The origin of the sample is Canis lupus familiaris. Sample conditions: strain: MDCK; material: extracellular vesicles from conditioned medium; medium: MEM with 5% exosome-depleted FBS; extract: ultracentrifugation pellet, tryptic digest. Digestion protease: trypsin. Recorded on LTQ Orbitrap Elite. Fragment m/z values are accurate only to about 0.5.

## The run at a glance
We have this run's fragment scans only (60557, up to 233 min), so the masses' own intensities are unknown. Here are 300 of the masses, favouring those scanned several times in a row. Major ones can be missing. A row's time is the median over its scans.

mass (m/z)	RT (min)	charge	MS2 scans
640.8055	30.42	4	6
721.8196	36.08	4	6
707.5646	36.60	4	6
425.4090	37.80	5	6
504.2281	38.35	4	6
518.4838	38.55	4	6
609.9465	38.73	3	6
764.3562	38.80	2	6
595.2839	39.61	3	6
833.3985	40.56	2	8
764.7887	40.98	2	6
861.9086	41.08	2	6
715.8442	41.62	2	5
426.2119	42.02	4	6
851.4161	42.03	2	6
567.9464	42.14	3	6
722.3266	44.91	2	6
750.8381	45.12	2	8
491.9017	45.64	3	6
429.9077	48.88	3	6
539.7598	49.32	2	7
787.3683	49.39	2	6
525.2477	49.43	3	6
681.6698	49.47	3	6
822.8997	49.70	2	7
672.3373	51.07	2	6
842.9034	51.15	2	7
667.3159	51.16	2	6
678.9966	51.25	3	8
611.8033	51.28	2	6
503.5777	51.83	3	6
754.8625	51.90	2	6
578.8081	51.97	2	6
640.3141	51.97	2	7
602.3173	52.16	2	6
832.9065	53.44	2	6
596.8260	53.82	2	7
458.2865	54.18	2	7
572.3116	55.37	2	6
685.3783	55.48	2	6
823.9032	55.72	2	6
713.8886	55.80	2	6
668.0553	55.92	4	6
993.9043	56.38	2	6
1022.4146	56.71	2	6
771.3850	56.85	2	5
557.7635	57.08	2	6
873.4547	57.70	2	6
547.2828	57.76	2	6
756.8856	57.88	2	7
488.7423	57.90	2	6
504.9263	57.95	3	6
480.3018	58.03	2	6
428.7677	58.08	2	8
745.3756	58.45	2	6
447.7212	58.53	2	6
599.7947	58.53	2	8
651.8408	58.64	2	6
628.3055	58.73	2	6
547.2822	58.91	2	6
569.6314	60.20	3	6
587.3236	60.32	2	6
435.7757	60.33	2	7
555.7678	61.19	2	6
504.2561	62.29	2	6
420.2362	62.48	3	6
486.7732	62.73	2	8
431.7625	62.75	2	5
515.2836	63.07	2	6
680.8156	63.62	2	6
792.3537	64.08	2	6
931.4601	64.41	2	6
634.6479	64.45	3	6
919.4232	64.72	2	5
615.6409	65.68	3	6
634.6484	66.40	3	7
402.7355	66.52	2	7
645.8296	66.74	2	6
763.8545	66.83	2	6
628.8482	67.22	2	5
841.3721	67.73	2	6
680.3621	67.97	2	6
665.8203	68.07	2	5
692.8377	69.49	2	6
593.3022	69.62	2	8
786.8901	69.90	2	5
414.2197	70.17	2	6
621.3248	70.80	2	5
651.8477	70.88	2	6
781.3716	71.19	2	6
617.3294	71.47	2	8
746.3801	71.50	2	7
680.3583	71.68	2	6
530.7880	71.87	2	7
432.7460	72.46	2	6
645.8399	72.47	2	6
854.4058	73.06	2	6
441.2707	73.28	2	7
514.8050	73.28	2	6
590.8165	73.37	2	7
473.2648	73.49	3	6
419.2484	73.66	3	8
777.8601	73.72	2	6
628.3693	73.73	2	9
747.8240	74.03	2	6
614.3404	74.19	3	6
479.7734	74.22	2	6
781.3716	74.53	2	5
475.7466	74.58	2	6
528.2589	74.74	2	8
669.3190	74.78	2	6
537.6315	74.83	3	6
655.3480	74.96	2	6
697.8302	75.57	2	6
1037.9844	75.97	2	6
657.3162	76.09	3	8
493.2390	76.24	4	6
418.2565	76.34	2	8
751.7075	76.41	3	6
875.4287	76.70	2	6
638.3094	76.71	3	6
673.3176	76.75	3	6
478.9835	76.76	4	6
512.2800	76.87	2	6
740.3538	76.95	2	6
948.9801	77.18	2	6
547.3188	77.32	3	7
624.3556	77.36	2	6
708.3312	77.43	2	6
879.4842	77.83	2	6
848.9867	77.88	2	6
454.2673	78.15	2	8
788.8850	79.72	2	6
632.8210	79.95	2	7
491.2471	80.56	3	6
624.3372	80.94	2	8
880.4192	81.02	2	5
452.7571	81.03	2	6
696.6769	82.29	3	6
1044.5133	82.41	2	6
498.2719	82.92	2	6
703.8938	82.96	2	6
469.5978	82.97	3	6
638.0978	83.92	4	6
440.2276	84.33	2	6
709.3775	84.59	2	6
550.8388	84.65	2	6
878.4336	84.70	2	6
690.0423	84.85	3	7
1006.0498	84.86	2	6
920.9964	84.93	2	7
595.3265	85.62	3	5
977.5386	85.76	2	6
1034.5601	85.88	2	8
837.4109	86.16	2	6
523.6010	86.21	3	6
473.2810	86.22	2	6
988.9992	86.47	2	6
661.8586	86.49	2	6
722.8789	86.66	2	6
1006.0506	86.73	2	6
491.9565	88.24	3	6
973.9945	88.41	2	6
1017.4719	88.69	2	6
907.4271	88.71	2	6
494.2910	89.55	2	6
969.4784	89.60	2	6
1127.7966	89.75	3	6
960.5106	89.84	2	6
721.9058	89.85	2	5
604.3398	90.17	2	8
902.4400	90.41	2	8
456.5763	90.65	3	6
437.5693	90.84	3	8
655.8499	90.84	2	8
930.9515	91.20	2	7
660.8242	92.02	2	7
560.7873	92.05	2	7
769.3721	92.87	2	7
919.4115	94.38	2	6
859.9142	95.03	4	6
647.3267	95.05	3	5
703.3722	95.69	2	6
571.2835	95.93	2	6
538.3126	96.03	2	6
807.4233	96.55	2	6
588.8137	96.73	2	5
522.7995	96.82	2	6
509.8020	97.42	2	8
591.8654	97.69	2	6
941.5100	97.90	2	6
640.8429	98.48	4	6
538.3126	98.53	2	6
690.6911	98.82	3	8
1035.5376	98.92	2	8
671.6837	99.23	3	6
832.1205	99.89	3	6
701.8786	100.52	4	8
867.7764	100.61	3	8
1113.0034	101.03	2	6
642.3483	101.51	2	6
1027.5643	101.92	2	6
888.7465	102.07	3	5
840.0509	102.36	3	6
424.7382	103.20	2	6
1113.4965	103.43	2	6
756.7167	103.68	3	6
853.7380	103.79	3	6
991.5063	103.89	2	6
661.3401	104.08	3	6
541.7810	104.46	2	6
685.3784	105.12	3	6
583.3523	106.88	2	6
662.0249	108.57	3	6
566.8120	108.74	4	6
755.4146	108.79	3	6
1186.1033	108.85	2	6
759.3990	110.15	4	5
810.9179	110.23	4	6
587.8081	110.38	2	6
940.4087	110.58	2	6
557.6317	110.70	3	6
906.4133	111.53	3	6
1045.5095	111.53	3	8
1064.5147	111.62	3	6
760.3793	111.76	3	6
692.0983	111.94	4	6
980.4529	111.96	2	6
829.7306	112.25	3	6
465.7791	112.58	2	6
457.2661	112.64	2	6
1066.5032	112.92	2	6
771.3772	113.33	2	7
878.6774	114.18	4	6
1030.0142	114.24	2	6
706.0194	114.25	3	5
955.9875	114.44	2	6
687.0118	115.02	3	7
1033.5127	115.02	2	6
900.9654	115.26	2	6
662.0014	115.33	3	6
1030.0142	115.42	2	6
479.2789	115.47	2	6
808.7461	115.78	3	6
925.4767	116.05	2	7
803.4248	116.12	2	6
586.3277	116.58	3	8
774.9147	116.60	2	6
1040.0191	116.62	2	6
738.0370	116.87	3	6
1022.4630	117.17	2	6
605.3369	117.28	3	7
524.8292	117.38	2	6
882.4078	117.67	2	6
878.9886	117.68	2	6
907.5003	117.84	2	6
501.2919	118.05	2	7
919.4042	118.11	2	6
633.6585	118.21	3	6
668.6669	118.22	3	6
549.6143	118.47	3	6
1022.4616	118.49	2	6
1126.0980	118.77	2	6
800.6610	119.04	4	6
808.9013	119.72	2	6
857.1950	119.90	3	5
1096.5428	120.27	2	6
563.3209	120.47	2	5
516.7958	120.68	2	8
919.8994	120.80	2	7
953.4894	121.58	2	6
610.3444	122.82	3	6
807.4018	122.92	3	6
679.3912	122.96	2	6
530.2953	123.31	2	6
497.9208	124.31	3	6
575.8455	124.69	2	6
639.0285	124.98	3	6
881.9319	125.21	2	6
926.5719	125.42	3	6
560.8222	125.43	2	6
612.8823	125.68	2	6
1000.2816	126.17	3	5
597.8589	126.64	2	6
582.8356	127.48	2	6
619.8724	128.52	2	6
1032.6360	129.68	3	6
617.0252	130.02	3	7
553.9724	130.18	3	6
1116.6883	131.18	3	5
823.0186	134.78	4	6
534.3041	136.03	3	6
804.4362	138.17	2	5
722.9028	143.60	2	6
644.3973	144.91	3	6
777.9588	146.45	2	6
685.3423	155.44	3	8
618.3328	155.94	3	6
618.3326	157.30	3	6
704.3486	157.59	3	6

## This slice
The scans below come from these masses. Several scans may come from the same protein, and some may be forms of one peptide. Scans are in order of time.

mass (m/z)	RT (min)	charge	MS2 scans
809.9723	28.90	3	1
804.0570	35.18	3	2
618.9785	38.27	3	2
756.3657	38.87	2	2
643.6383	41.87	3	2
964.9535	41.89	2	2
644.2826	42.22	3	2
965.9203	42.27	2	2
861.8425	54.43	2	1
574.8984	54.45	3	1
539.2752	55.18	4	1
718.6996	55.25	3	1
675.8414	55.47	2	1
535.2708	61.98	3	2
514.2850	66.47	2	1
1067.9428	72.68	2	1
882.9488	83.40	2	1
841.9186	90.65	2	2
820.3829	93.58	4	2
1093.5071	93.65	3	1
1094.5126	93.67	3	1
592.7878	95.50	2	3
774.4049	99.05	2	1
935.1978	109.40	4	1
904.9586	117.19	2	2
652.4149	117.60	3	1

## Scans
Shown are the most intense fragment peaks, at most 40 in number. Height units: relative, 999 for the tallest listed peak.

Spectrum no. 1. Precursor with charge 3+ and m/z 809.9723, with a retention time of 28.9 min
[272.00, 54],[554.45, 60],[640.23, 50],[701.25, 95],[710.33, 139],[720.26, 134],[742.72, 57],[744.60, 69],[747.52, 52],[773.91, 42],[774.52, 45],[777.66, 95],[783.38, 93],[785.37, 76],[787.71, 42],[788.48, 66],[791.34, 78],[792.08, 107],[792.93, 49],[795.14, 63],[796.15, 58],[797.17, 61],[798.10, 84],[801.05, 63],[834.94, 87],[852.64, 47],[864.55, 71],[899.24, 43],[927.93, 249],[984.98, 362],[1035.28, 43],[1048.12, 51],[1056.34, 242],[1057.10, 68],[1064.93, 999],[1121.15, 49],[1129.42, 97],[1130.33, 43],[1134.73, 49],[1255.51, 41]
Fragment ions: 554.45 = y9^2+, 640.23 = y11^2+, 710.33 = y18^3+, 720.26 = y12^2+, 777.66 = y13^2+, 791.34 = y6, 834.94 = y14^2+, 899.24 = y15^2+, 927.93 = y16^2+, 984.98 = y17^2+, 1056.34 = y18-NH3^2+ or y18-H2O^2+, 1064.93 = y18^2+, 1129.42 = y19^2+
Proposed sequence: (cam)-LEC(cam)NGENDC(cam)GDNSDERNC(cam)GR
Estimated probability: 80%
From: Complement component C6 (C6, A0A8I3MKJ7), if the peptide is right

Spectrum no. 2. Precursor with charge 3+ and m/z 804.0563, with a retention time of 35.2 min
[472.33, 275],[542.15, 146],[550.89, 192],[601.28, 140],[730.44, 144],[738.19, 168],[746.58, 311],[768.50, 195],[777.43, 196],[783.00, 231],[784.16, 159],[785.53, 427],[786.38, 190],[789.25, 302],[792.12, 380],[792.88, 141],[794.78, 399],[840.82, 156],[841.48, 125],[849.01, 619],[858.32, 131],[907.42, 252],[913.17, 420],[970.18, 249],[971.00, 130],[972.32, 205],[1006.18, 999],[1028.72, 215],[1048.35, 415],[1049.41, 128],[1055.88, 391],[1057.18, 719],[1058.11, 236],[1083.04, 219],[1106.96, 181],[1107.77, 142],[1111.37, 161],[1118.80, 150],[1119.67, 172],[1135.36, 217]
Fragment ions: 472.33 = y4, 601.28 = y5, 730.44 = y6, 840.82 = b16^2+, 849.01 = y15^2+, 858.32 = y7, 913.17 = y16^2+, 970.18 = b18^2+, 972.32 = y8, 1006.18 = y18^2+, 1055.88 = y19^2+, 1083.04 = b20^2+, 1118.80 = b21^2+, 1119.67 = y20^2+
Proposed sequence: ATQVGEKPPKDESANQEEPEAR
Estimated probability: 99%
From: a variant or close relative of Vasodilator-stimulated phosphoprotein (VASP, P50551)

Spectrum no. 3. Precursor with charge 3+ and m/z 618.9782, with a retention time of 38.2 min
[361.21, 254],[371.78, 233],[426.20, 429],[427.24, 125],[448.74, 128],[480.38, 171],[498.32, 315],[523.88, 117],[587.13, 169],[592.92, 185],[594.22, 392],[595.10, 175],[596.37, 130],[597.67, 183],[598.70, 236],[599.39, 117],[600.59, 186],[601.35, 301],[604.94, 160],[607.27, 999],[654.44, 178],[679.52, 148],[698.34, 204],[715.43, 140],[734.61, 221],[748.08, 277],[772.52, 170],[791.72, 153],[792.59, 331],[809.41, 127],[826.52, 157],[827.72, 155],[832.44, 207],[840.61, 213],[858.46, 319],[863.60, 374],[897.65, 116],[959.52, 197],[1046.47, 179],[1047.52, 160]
Fragment ions: 361.21 = y3, 426.20 = b4, 427.24 = b4 isotope, 448.74 = b9^2+, 480.38 = y8^2+, 498.32 = y4, 523.88 = y9^2+, 594.22 = b6, 595.10 = b6 isotope, 679.52 = b13^2+, 698.34 = y6, 715.43 = y13^2+, 748.08 = b14^2+, 809.41 = b8, 858.46 = y7, 959.52 = y8, 1046.47 = y9
Proposed sequence: RTPAPASQSTC(cam)SLHSVR
Estimated probability: 90%
From: ITPR interacting domain containing 2 (ITPRID2, A0A8C0TE66)

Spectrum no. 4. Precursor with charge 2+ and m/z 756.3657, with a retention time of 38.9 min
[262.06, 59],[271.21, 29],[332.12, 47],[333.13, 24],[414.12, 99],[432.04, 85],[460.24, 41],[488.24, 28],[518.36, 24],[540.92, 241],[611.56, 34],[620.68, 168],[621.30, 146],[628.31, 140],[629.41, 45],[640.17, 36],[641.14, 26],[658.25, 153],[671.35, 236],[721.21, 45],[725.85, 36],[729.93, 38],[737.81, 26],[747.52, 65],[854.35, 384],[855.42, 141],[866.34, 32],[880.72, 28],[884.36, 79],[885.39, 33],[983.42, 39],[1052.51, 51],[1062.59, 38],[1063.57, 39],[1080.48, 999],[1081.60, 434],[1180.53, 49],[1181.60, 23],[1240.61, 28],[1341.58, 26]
Fragment ions: 332.12 = y3, 414.12 = b4-H2O, 432.04 = b4, 460.24 = y5, 540.92 = y11^2+, 620.68 = y12^2+, 628.31 = y7, 629.41 = y7 isotope, 640.17 = b6-H2O, 658.25 = b6, 671.35 = y13^2+, 747.52 = p-H2O^2+, 854.35 = y9, 855.42 = y9 isotope, 866.34 = b8-H2O, 884.36 = b8, 885.39 = b8 isotope, 983.42 = y10, 1052.51 = b10, 1062.59 = y11-H2O, 1063.57 = y11-NH3, 1080.48 = y11, 1081.60 = y11 isotope, 1180.53 = b12, 1181.60 = b12 isotope, 1240.61 = y12, 1341.58 = y13
Proposed sequence: AVTC(cam)PEPEPAGAGQK
Estimated probability: 99%
From: Brain enriched myelin associated protein 1 (BCAS1, A0A8I3QQE6)

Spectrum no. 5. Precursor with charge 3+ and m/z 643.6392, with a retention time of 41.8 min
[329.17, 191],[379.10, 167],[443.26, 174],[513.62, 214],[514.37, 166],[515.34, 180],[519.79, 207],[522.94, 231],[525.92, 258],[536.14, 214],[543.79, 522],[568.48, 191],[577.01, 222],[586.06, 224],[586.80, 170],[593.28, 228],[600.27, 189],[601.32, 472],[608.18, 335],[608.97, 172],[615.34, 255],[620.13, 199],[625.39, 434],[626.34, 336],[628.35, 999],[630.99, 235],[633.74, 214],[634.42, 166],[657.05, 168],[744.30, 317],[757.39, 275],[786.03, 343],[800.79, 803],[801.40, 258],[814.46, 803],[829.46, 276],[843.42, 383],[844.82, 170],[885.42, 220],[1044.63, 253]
Fragment ions: 329.17 = y3, 443.26 = y9^2+, 522.94 = b11^2+, 586.80 = b13^2+, 601.32 = b7, 628.35 = y6, 744.30 = b16^2+, 757.39 = y7, 800.79 = b17^2+, 814.46 = y8, 829.46 = b18^2+, 885.42 = y9
Proposed sequence: KASAGEGGQEEAGEGELGPR
Estimated probability: 99%
From: VCP nuclear cofactor family member 1 (A0A8C0RAM1)

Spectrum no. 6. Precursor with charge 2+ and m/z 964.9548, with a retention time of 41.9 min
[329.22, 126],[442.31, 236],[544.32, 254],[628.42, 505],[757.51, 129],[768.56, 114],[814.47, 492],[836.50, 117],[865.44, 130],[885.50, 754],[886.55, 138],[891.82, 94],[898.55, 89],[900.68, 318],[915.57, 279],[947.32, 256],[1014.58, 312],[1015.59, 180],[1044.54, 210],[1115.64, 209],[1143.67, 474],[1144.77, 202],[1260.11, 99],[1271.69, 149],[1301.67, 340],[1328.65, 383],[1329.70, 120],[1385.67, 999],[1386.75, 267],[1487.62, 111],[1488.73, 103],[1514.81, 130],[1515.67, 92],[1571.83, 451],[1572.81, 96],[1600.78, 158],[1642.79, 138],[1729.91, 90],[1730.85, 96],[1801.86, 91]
Same neutral mass as scan 5, in a different charge state and at about the same time. Recurring here: that scan's y3, y6, y7, y8 and y9.
Fragment ions: 329.22 = y3, 442.31 = y4, 544.32 = b6, 628.42 = y6, 757.51 = y7, 768.56 = b9-H2O, 814.47 = y8, 865.44 = y18^2+, 885.50 = y9, 886.55 = y9 isotope, 898.55 = b10-NH3, 900.68 = y19^2+, 915.57 = b10, 1014.58 = y10, 1015.59 = y10 isotope, 1044.54 = b11, 1115.64 = b12, 1143.67 = y11, 1144.77 = y11 isotope, 1271.69 = y12, 1301.67 = b14, 1328.65 = y13, 1329.70 = y13 isotope, 1385.67 = y14, 1386.75 = y14 isotope, 1487.62 = b16, 1488.73 = b16 isotope, 1514.81 = y15, 1515.67 = y15 isotope, 1571.83 = y16, 1572.81 = y16 isotope, 1600.78 = b17, 1642.79 = y17, 1729.91 = y18, 1730.85 = y18 isotope
Proposed sequence: KASAGEGGQEEAGEGELGPR
Estimated probability: 99%
From: VCP nuclear cofactor family member 1 (A0A8C0RAM1)

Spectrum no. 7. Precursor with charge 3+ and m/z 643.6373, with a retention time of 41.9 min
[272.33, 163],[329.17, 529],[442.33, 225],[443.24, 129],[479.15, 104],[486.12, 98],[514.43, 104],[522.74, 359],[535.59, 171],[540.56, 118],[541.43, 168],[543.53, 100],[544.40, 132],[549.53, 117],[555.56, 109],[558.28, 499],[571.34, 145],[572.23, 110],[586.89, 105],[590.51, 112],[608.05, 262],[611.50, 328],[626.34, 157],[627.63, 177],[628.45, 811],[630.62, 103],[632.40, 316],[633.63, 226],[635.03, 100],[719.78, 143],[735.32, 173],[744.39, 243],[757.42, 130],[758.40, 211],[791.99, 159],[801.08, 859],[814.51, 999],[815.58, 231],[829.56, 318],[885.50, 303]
Same neutral mass as scan 6, in a different charge state and at about the same time. Shared peaks include scan 6's b6, y3, y4, y6, y7, y8 and y9.
Fragment ions: 272.33 = y2, 329.17 = y3, 442.33 = y4, 522.74 = b11^2+, 544.40 = b6, 549.53 = b12-H2O^2+, 558.28 = b12^2+, 571.34 = y5, 586.89 = b13^2+, 628.45 = y6, 735.32 = b16-H2O^2+, 744.39 = b16^2+, 757.42 = y7, 791.99 = b17-H2O^2+, 801.08 = b17^2+, 814.51 = y8, 815.58 = y8 isotope, 829.56 = b18^2+, 885.50 = y9
Proposed sequence: KASAGEGGQEEAGEGELGPR
Estimated probability: 99%
From: VCP nuclear cofactor family member 1 (A0A8C0RAM1)

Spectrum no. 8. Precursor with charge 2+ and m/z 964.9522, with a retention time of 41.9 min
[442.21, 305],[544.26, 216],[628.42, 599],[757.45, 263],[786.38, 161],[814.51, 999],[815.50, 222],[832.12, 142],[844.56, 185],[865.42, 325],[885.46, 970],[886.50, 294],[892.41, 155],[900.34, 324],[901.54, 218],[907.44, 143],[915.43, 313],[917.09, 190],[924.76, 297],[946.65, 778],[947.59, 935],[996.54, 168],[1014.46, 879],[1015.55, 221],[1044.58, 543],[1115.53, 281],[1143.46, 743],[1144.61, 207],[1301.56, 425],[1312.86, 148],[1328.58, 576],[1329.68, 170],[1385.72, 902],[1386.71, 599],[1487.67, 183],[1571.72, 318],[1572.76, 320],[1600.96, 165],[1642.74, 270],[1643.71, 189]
The same neutral mass as scan 7, at another charge and at about the same time. Shared peaks include scan 7's b6, y4, y6, y7, y8 and y9.
Fragment ions: 442.21 = y4, 544.26 = b6, 628.42 = y6, 757.45 = y7, 786.38 = b9, 814.51 = y8, 815.50 = y8 isotope, 865.42 = y18^2+, 885.46 = y9, 886.50 = y9 isotope, 915.43 = b10, 996.54 = y10-H2O, 1014.46 = y10, 1015.55 = y10 isotope, 1044.58 = b11, 1115.53 = b12, 1143.46 = y11, 1144.61 = y11 isotope, 1301.56 = b14, 1328.58 = y13, 1329.68 = y13 isotope, 1385.72 = y14, 1386.71 = y14 isotope, 1487.67 = b16, 1571.72 = y16, 1572.76 = y16 isotope, 1642.74 = y17, 1643.71 = y17 isotope
Proposed sequence: KASAGEGGQEEAGEGELGPR
Estimated probability: 99%
From: VCP nuclear cofactor family member 1 (A0A8C0RAM1)

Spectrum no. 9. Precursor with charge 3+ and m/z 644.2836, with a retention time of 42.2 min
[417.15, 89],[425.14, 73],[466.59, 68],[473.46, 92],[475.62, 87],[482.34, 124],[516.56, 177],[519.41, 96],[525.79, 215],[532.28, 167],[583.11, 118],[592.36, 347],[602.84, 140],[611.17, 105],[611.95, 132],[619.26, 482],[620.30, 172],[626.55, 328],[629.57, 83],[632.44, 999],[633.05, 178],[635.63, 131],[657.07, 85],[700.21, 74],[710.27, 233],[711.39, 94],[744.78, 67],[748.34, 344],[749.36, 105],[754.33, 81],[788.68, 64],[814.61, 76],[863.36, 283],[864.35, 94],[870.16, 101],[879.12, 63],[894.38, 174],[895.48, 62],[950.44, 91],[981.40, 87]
Fragment ions: 417.15 = y3, 425.14 = b4, 482.34 = b10-H2O^2+, 519.41 = y9^2+, 525.79 = b11-H2O^2+, 532.28 = y4, 592.36 = b12^2+, 611.17 = y11^2+, 619.26 = y5, 620.30 = y5 isotope, 657.07 = b13^2+, 700.21 = b14^2+, 710.27 = b7, 711.39 = b7 isotope, 744.78 = y14-H2O^2+, 748.34 = y6, 749.36 = y6 isotope, 814.61 = b16^2+, 863.36 = y7, 864.35 = y7 isotope, 879.12 = b17^2+, 894.38 = b9, 895.48 = b9 isotope, 950.44 = y8, 981.40 = b10
Proposed sequence: SEAHPSTPSSSDESDLER
Estimated probability: 99%
From: Vasodilator-stimulated phosphoprotein (VASP, P50551)

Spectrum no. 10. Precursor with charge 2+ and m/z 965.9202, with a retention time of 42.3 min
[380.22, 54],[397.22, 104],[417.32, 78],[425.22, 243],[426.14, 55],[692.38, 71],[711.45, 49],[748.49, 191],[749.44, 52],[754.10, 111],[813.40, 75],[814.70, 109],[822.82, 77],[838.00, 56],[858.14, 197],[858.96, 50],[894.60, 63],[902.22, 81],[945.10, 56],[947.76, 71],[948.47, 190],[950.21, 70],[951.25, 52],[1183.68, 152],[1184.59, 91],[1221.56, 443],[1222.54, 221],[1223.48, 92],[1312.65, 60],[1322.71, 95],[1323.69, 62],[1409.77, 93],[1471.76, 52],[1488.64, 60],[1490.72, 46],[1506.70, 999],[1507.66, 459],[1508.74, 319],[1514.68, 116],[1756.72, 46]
The same neutral mass as scan 9, in a different charge state and at about the same time. Shared peaks include scan 9's b4, b9, b16^2+, y3 and y6.
Fragment ions: 397.22 = a4, 417.32 = y3, 425.22 = b4, 426.14 = b4 isotope, 692.38 = b7-H2O, 748.49 = y6, 749.44 = y6 isotope, 754.10 = y14^2+, 813.40 = y15-H2O^2+, 814.70 = b16^2+, 822.82 = y15^2+, 858.14 = y16^2+, 894.60 = b9, 1183.68 = b12, 1184.59 = b12 isotope, 1221.56 = y11, 1222.54 = y11 isotope, 1312.65 = b13, 1322.71 = y12, 1323.69 = y12 isotope, 1409.77 = y13, 1488.64 = y14-H2O, 1506.70 = y14, 1507.66 = y14 isotope, 1514.68 = b15, 1756.72 = b17
Proposed sequence: SEAHPSTPSSSDESDLER
Estimated probability: 99%
From: Vasodilator-stimulated phosphoprotein (VASP, P50551)

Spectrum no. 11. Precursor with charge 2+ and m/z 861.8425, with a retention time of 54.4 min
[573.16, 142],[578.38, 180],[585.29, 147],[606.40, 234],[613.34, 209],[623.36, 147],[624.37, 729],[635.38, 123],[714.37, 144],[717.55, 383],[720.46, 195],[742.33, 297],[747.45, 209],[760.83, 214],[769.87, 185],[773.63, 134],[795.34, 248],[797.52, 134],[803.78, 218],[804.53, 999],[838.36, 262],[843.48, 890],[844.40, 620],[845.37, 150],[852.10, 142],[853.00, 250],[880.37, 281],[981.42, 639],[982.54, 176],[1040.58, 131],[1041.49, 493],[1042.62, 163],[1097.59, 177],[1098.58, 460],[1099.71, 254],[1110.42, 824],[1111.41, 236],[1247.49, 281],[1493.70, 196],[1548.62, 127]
Fragment ions: 573.16 = y4, 585.29 = a5, 613.34 = b5, 624.37 = y9^2+, 717.55 = y10^2+, 720.46 = y5, 742.33 = b6, 760.83 = y11^2+, 804.53 = y12^2+, 843.48 = b7, 844.40 = b7 isotope, 853.00 = p-H2O^2+, 880.37 = y6, 981.42 = y7, 982.54 = y7 isotope, 1110.42 = y8, 1111.41 = y8 isotope, 1247.49 = y9, 1548.62 = b12
Proposed sequence: DSSWHETC(cam)FTC(cam)HR
Estimated probability: 99%
From: Four and a half LIM domains 2 (FHL2, A0A8C0PHY3)

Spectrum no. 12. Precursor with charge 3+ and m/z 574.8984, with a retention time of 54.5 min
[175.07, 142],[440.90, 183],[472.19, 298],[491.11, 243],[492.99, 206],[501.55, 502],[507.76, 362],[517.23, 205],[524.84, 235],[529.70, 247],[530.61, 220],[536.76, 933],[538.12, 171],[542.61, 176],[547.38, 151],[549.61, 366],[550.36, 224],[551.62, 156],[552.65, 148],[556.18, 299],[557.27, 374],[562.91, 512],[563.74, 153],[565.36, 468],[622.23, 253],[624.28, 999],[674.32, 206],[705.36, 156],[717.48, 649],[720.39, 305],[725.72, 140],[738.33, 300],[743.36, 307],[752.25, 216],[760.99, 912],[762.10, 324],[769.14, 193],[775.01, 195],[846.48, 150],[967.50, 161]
Same neutral mass as scan 11, in a different charge state and at about the same time. Recurring here: that scan's y5, y9^2+, y10^2+ and y11^2+.
Fragment ions: 175.07 = y1 or a2, 440.90 = y6^2+, 472.19 = y3, 491.11 = y7^2+, 507.76 = y11^3+, 517.23 = b12^3+, 536.76 = y12^3+, 556.18 = y4-NH3 or y8^2+, 624.28 = y9^2+, 717.48 = y10^2+, 720.39 = y5, 760.99 = y11^2+, 775.01 = b12^2+
Proposed sequence: DSSWHETC(cam)FTC(cam)HR
Estimated probability: 99%
From: Four and a half LIM domains 2 (FHL2, A0A8C0PHY3)

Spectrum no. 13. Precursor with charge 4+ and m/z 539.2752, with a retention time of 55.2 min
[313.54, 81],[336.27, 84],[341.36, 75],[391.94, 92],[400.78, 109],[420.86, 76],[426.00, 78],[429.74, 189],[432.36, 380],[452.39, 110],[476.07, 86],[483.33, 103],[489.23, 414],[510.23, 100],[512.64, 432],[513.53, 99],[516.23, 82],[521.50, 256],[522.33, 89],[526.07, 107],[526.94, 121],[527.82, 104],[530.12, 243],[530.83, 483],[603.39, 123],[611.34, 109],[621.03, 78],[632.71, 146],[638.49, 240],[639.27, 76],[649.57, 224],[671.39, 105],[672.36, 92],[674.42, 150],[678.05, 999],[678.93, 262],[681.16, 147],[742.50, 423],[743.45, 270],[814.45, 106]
Fragment ions: 336.27 = b5^2+, 400.78 = b6^2+, 432.36 = y7^2+, 452.39 = y12^3+, 483.33 = y4, 611.34 = y5, 621.03 = y10^2+, 649.57 = y11^2+, 671.39 = b5, 678.05 = y12^2+, 681.16 = y17^3+, 742.50 = y13^2+
Proposed sequence: LKDWQEGGYTIHDKPNPR
Estimated probability: 99%
From: long-chain-fatty-acid--CoA ligase (ACSL4, A0A8C0SHY1)

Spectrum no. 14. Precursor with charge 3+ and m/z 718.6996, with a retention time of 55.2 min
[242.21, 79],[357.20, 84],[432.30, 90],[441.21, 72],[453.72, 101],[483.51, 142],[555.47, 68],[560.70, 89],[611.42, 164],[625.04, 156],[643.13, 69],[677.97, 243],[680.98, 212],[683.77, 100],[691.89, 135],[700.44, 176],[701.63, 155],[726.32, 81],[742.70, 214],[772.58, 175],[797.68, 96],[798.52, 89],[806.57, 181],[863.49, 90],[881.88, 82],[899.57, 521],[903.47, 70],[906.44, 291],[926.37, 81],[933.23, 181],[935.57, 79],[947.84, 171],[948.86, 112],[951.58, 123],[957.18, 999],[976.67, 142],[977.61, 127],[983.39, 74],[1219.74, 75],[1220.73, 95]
Same neutral mass as scan 13, in a different charge state and at about the same time. The peaks in common include scan 13's y4, y5, y7^2+, y12^2+ and y13^2+.
Fragment ions: 357.20 = b3, 432.30 = y7^2+, 483.51 = y4, 611.42 = y5, 677.97 = y12^2+, 726.32 = y6, 742.70 = y13^2+, 772.58 = b13^2+ or a6, 797.68 = y14-H2O^2+, 806.57 = y14^2+, 863.49 = y7, 899.57 = y15^2+, 933.23 = b16-H2O^2+, 957.18 = y16^2+, 976.67 = y8
Proposed sequence: LKDWQEGGYTIHDKPNPR
Estimated probability: 99%
From: long-chain-fatty-acid--CoA ligase (ACSL4, A0A8C0SHY1)

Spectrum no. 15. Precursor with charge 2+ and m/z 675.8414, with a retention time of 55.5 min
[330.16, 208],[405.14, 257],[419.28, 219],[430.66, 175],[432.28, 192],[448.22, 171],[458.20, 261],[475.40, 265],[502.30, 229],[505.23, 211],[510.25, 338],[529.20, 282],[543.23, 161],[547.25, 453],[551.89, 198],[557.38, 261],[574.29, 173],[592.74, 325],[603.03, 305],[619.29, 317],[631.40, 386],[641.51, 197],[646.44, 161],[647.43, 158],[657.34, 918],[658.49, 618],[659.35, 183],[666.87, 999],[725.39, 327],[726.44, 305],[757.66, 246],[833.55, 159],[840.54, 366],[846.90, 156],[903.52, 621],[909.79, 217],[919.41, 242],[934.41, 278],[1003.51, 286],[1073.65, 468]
Fragment ions: 330.16 = b3-H2O, 432.28 = y4, 502.30 = y9^2+, 551.89 = y10^2+, 666.87 = p-H2O^2+, 725.39 = y7, 840.54 = y8, 919.41 = b8, 1003.51 = y9
Proposed sequence: FTVYDHGVSPTK
Estimated probability: 99%
From: Tubby-like protein (TULP3, A0A8C0PHH4)

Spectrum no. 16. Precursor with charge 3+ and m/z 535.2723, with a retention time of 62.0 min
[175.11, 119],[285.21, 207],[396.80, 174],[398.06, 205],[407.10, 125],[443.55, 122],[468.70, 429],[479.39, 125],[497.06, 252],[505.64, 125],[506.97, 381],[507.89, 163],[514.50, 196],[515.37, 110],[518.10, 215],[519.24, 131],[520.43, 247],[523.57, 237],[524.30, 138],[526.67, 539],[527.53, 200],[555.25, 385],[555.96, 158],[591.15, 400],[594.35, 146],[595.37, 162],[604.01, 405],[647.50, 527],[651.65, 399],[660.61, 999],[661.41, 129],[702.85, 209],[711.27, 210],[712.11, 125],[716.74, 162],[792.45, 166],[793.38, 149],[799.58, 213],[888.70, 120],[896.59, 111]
Fragment ions: 175.11 = y1, 285.21 = b2, 396.80 = y7^2+, 407.10 = b6^2+, 594.35 = y5, 604.01 = y10^2+, 660.61 = y11^2+, 792.45 = y7
Proposed sequence: (cam)-VQIYHNPTANSFR
Estimated probability: 65%
From: Vasodilator-stimulated phosphoprotein (VASP, P50551), if the peptide is right

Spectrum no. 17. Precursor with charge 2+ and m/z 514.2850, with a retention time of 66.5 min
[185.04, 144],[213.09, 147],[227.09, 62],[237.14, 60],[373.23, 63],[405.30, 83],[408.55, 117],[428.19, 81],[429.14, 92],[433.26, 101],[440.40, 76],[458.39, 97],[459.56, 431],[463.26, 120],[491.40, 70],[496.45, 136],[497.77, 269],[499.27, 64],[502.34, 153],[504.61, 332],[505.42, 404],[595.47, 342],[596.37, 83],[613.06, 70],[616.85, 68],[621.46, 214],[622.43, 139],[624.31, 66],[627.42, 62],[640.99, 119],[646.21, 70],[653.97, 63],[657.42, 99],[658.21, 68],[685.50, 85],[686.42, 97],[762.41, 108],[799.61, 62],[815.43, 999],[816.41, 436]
Fragment ions: nothing assigned
Proposed sequence: no reliable match

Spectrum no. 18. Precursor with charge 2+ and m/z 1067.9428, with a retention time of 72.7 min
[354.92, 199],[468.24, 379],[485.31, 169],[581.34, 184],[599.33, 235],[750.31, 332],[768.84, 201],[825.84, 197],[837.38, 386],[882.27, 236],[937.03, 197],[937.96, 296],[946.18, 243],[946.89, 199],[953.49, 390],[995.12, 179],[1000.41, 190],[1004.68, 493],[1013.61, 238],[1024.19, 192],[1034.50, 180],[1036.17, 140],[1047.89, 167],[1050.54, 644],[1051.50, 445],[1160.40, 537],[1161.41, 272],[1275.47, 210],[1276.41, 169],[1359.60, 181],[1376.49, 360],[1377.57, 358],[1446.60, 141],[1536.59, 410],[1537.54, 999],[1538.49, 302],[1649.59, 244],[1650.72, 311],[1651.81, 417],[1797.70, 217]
Fragment ions: 468.24 = b4-H2O, 581.34 = b5-H2O, 599.33 = b5, 750.31 = y6, 768.84 = y12^2+, 837.38 = y7, 882.27 = y14^2+, 937.03 = y15-H2O^2+, 946.18 = y15^2+, 1000.41 = y8, 1160.40 = y9, 1161.41 = y9 isotope, 1275.47 = y10, 1276.41 = y10 isotope, 1376.49 = y11, 1377.57 = y11 isotope, 1536.59 = y12, 1649.59 = y13, 1650.72 = y13 isotope, 1651.81 = b13, 1797.70 = b14-NH3
Proposed sequence: EDQLLC(cam)TDC(cam)YSHEYSSK
Estimated probability: 99%
From: Four and a half LIM domains 2 (FHL2, A0A8C0PHY3)

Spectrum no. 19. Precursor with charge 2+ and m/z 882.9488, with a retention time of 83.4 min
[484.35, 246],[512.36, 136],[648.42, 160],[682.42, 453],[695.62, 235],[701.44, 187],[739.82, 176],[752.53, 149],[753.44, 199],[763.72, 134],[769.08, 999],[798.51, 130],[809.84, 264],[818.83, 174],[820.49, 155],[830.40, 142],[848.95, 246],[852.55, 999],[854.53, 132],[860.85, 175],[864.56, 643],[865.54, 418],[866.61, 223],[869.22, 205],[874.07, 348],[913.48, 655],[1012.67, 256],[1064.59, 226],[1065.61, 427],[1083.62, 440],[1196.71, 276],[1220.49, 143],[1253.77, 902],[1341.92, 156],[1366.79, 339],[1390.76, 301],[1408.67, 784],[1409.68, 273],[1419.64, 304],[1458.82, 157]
Fragment ions: 484.35 = a5, 512.36 = b5, 682.42 = b7, 701.44 = y6, 752.53 = y14^2+, 753.44 = b8, 798.51 = y7-H2O, 852.55 = b9, 854.53 = y16^2+, 874.07 = p-H2O^2+, 913.48 = y8, 1012.67 = y9, 1064.59 = b11, 1083.62 = y10, 1196.71 = y11, 1253.77 = y12, 1366.79 = y13, 1458.82 = b15
Proposed sequence: GFGHIGIAVPDVHSAC(cam)K
Estimated probability: 99%
From: Lactoylglutathione lyase (GLO1, A0A8C0TFS1)

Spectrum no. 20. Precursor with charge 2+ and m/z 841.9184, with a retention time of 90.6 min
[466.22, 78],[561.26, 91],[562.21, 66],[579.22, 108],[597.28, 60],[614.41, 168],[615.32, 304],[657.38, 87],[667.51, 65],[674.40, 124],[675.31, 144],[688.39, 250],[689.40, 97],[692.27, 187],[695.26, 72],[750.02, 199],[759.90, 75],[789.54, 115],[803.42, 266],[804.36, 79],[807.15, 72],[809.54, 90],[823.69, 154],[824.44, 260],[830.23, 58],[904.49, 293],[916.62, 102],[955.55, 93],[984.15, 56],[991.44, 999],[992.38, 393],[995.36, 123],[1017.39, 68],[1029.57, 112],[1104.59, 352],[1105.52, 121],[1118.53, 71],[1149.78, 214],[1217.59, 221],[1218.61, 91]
Fragment ions: 466.22 = b4, 561.26 = b5-H2O, 579.22 = b5, 674.40 = b6-H2O, 675.31 = b6-NH3, 688.39 = y6, 689.40 = y6 isotope, 692.27 = b6, 803.42 = y7, 804.36 = y7 isotope, 904.49 = y8, 991.44 = y9, 992.38 = y9 isotope, 995.36 = b9, 1104.59 = y10, 1105.52 = y10 isotope, 1217.59 = y11, 1218.61 = y11 isotope
Proposed sequence: TSNYLISTDPTDLSR
Estimated probability: 90%
From: Tubby-like protein (TULP3, A0A8C0PHH4)

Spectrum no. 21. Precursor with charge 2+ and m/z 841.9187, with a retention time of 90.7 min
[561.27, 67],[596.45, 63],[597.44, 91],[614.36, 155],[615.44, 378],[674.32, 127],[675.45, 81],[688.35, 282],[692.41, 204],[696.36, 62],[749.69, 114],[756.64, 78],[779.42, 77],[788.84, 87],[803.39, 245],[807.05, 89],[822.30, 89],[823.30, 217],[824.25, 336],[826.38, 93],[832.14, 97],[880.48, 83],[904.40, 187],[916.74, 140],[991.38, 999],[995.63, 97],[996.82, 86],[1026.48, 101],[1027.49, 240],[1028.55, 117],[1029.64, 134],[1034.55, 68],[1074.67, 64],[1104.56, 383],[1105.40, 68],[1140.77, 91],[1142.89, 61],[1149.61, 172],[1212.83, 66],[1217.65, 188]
The same precursor as scan 20 and at about the same time. Shared peaks include scan 20's b6, y6, y7, y8, y9, y10 and y11.
Fragment ions: 561.27 = b5-H2O, 674.32 = b6-H2O, 688.35 = y6, 692.41 = b6, 779.42 = b7, 803.39 = y7, 880.48 = b8, 904.40 = y8, 991.38 = y9, 1104.56 = y10, 1105.40 = y10 isotope, 1217.65 = y11
Proposed sequence: TSNYLISTDPTDLSR
Estimated probability: 90%
From: Tubby-like protein (TULP3, A0A8C0PHH4)

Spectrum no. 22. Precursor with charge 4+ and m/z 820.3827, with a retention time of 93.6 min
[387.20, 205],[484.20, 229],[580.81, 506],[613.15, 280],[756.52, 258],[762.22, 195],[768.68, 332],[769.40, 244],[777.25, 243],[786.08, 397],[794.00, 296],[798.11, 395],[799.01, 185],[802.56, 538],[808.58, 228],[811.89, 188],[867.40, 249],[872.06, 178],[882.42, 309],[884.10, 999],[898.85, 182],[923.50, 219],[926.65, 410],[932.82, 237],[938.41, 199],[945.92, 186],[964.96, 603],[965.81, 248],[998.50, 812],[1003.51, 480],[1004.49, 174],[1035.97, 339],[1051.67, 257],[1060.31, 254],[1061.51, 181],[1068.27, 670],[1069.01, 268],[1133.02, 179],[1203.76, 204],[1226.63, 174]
Fragment ions: 387.20 = b4, 484.20 = y4, 580.81 = y9^2+, 613.15 = y5, 802.56 = y20^3+, 872.06 = b16^2+, 884.10 = y22^3+, 926.65 = y23^3+, 932.82 = b24^3+, 945.92 = y15^2+, 964.96 = y24^3+, 1003.51 = y16^2+, 1035.97 = y26^3+, 1060.31 = b19^2+, 1068.27 = y17^2+
Proposed sequence: SSLVDKPFAAKEDQLLC(cam)TDC(cam)YSHEYSSK
Estimated probability: 90%
From: Four and a half LIM domains 2 (FHL2, A0A8C0PHY3)

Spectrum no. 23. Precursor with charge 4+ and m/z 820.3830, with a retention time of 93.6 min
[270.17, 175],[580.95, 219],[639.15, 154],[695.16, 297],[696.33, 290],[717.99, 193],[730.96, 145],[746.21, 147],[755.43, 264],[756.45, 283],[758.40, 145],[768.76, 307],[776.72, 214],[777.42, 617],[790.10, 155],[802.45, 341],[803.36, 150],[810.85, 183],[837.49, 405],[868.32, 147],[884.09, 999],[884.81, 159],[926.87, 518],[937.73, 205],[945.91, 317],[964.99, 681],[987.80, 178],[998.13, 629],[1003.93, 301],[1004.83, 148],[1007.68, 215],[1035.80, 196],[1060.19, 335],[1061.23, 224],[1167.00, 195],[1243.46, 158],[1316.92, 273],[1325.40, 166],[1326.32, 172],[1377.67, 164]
The same precursor as scan 22 and at about the same time. The peaks in common include that scan's b19^2+, y9^2+, y15^2+, y20^3+, y22^3+, y24^3+ and y26^3+.
Fragment ions: 270.17 = b3-H2O, 580.95 = y9^2+, 695.16 = b13^2+, 768.76 = y12^2+, 802.45 = y20^3+, 837.49 = y7, 884.09 = y22^3+, 945.91 = y15^2+, 964.99 = y24^3+, 998.13 = y25^3+, 1035.80 = y26^3+, 1060.19 = b19^2+, 1325.40 = y22^2+ or b23-NH3^2+
Proposed sequence: SSLVDKPFAAKEDQLLC(cam)TDC(cam)YSHEYSSK
Estimated probability: 90%
From: Four and a half LIM domains 2 (FHL2, A0A8C0PHY3)

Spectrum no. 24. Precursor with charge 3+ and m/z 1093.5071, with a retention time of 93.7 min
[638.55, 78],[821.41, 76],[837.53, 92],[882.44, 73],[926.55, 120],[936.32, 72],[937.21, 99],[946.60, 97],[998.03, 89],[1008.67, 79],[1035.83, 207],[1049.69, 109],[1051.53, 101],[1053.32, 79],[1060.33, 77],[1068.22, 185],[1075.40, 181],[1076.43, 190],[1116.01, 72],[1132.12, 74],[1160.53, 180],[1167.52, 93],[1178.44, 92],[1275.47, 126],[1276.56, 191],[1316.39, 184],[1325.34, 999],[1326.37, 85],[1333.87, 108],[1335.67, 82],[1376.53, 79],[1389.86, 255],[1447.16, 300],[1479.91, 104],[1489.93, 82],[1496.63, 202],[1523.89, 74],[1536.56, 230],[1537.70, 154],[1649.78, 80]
Same neutral mass as scan 22, at another charge and at about the same time. The peaks in common include scan 22's b19^2+, y17^2+ and y26^3+.
Fragment ions: 638.55 = y10^2+, 837.53 = y7, 926.55 = y23^3+ or b24-H2O^3+, 998.03 = y25^3+, 1035.83 = y26^3+, 1060.33 = b19^2+, 1068.22 = y17^2+, 1132.12 = y18^2+, 1160.53 = y9, 1167.52 = y19^2+, 1275.47 = y10, 1276.56 = y21^2+, 1325.34 = y22^2+, 1333.87 = b23^2+, 1376.53 = y11, 1479.91 = b25^2+, 1496.63 = y25^2+, 1536.56 = y12, 1537.70 = y12 isotope, 1649.78 = y13
Proposed sequence: SSLVDKPFAAKEDQLLC(cam)TDC(cam)YSHEYSSK
Estimated probability: 99%
From: Four and a half LIM domains 2 (FHL2, A0A8C0PHY3)

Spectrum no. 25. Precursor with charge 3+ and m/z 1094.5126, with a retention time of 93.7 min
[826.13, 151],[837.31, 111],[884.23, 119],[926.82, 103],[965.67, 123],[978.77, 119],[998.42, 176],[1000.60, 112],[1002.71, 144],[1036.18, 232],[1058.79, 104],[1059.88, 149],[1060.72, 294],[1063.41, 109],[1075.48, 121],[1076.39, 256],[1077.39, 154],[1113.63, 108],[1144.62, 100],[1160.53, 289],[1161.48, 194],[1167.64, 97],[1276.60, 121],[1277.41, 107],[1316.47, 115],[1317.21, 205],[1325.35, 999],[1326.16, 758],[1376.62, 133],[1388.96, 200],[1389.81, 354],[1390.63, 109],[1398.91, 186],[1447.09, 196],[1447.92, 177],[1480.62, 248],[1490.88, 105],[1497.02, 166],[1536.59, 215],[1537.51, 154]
Fragment ions: 837.31 = y7, 1000.60 = y8, 1002.71 = b18^2+, 1144.62 = b11, 1160.53 = y9, 1161.48 = y9 isotope, 1167.64 = y19^2+, 1276.60 = y21^2+, 1325.35 = y22^2+, 1376.62 = y11, 1447.09 = y24^2+, 1536.59 = y12, 1537.51 = y12 isotope
Proposed sequence: SSLVDKPFAAKEDQLLC(cam)TDC(cam)YSHEYSSK isolated at M+3
Estimated probability: 90%
From: Four and a half LIM domains 2 (FHL2, A0A8C0PHY3)

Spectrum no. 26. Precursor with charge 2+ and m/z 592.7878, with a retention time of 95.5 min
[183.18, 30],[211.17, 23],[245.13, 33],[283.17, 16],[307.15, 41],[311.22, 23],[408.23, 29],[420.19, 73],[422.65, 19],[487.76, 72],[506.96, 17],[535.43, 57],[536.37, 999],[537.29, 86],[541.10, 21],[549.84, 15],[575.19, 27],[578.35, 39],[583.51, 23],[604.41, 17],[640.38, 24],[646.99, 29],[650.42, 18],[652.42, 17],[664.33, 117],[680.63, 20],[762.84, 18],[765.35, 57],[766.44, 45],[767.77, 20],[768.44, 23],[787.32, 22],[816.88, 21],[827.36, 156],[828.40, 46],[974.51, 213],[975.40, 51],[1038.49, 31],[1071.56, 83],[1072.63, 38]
Fragment ions: 183.18 = a2, 211.17 = b2, 307.15 = y2, 420.19 = y3, 487.76 = y7^2+, 535.43 = y4, 536.37 = y8^2+, 650.42 = b5, 664.33 = y5, 765.35 = b6, 827.36 = y6, 828.40 = y6 isotope, 974.51 = y7, 975.40 = y7 isotope, 1038.49 = b8, 1071.56 = y8, 1072.63 = y8 isotope
Proposed sequence: IPFYEDIC(cam)K
Estimated probability: 99%
From: Serine incorporator 5 (SERINC5, A0A8C0Q3V3)

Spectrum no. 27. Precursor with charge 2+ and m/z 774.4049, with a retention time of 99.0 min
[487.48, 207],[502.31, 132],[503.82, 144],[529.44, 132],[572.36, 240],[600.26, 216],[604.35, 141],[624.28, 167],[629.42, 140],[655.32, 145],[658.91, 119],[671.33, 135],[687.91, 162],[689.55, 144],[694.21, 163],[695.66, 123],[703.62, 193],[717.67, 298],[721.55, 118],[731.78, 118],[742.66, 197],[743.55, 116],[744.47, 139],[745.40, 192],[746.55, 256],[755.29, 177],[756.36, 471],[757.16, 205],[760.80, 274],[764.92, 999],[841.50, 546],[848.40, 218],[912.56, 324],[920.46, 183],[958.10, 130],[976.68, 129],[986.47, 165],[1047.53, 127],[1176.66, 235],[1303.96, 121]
Fragment ions: 572.36 = y5, 671.33 = y6, 689.55 = b6-H2O, 764.92 = p-H2O^2+, 841.50 = y8, 912.56 = y9, 976.68 = b9, 1047.53 = b10, 1176.66 = b11
Proposed sequence: TYEEIAGLVAEQPK
Estimated probability: 90%
From: Sorting nexin-9 (A0A8C0NQZ8)

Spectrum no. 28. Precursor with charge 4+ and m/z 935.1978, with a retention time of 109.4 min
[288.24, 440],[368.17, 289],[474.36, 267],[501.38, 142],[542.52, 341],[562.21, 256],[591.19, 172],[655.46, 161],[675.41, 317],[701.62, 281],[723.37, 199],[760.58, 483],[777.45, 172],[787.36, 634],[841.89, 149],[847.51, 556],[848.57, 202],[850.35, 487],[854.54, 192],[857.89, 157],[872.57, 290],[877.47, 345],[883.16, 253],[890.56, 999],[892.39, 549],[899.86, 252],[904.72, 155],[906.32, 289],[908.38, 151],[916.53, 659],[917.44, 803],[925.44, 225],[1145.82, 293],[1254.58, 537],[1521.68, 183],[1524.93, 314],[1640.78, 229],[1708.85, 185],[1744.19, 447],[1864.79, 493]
Fragment ions: nothing assigned
Proposed sequence: none found

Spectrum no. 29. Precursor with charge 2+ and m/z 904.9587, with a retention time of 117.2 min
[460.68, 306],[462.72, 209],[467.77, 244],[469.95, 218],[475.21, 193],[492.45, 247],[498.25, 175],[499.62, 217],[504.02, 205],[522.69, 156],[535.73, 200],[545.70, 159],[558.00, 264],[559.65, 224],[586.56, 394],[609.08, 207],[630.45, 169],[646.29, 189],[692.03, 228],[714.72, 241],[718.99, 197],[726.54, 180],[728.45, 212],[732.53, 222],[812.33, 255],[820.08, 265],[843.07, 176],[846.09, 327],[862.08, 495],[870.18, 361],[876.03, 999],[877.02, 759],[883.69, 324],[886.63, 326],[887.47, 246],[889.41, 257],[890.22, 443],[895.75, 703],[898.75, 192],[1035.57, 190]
Fragment ions: nothing assigned
Proposed sequence: none found

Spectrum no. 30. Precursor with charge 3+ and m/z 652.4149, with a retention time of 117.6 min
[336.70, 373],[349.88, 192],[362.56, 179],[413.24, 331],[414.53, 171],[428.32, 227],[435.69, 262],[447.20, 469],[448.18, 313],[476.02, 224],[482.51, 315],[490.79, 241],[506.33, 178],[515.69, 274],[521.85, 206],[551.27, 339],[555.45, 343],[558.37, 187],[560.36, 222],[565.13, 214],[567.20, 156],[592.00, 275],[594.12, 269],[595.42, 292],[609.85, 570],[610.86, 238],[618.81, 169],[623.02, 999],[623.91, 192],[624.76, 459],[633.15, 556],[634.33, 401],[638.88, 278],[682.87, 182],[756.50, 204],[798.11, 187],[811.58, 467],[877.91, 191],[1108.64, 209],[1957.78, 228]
Fragment ions: nothing assigned
Proposed sequence: no peptide assigned

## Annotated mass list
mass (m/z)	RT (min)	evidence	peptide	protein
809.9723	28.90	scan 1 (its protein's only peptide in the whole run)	(cam)-LEC(cam)NGENDC(cam)GDNSDERNC(cam)GR (uncertain)	Complement component C6 (A0A8I3MKJ7), if the peptide is right (rests on one peptide)
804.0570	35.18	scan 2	ATQVGEKPPKDESANQEEPEAR	a variant or close relative of VASP
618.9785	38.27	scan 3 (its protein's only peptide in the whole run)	RTPAPASQSTC(cam)SLHSVR	ITPRID2 (rests on one peptide)
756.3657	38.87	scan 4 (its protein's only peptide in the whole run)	AVTC(cam)PEPEPAGAGQK	BCAS1 (rests on one peptide)
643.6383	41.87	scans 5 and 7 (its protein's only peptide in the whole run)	KASAGEGGQEEAGEGELGPR	VCP nuclear cofactor family member 1 (A0A8C0RAM1) (rests on one peptide)
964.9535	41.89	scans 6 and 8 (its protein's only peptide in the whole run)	KASAGEGGQEEAGEGELGPR	VCP nuclear cofactor family member 1 (A0A8C0RAM1) (rests on one peptide)
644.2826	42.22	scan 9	SEAHPSTPSSSDESDLER	VASP
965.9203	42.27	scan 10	SEAHPSTPSSSDESDLER	VASP
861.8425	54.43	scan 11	DSSWHETC(cam)FTC(cam)HR	FHL2
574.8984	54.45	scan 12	DSSWHETC(cam)FTC(cam)HR	FHL2
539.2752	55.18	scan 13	LKDWQEGGYTIHDKPNPR	ACSL4
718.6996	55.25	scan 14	LKDWQEGGYTIHDKPNPR	ACSL4
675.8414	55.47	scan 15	FTVYDHGVSPTK	TULP3
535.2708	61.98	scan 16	(cam)-VQIYHNPTANSFR (uncertain)	VASP, if the peptide is right
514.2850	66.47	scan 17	unassigned	-
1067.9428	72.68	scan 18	EDQLLC(cam)TDC(cam)YSHEYSSK	FHL2
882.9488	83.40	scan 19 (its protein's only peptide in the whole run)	GFGHIGIAVPDVHSAC(cam)K	GLO1 (rests on one peptide)
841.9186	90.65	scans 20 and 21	TSNYLISTDPTDLSR	TULP3
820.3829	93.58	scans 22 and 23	SSLVDKPFAAKEDQLLC(cam)TDC(cam)YSHEYSSK	FHL2
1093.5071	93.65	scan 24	SSLVDKPFAAKEDQLLC(cam)TDC(cam)YSHEYSSK	FHL2
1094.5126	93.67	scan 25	SSLVDKPFAAKEDQLLC(cam)TDC(cam)YSHEYSSK isolated at M+3	FHL2
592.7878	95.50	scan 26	IPFYEDIC(cam)K	SERINC5
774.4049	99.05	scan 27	TYEEIAGLVAEQPK	Sorting nexin-9 (A0A8C0NQZ8)
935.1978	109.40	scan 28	unassigned	-
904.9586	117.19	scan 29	unassigned	-
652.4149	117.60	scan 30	unassigned	-

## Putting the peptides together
- Scans 2, 9 and 10: 2 peptides of Vasodilator-stimulated phosphoprotein (VASP, P50551) or of its close relatives. Scan 16 may belong here too.
- Scans 11, 12, 18, 22, 23, 24 and 25: 3 peptides of Four and a half LIM domains 2 (FHL2, A0A8C0PHY3). These scans cover residues 73-100 and 119-131 of its 279 residues.
- Scans 15, 20 and 21: 2 peptides of Tubby-like protein (TULP3, A0A8C0PHH4). These scans cover residues 266-280 and 298-309 of its 462 residues.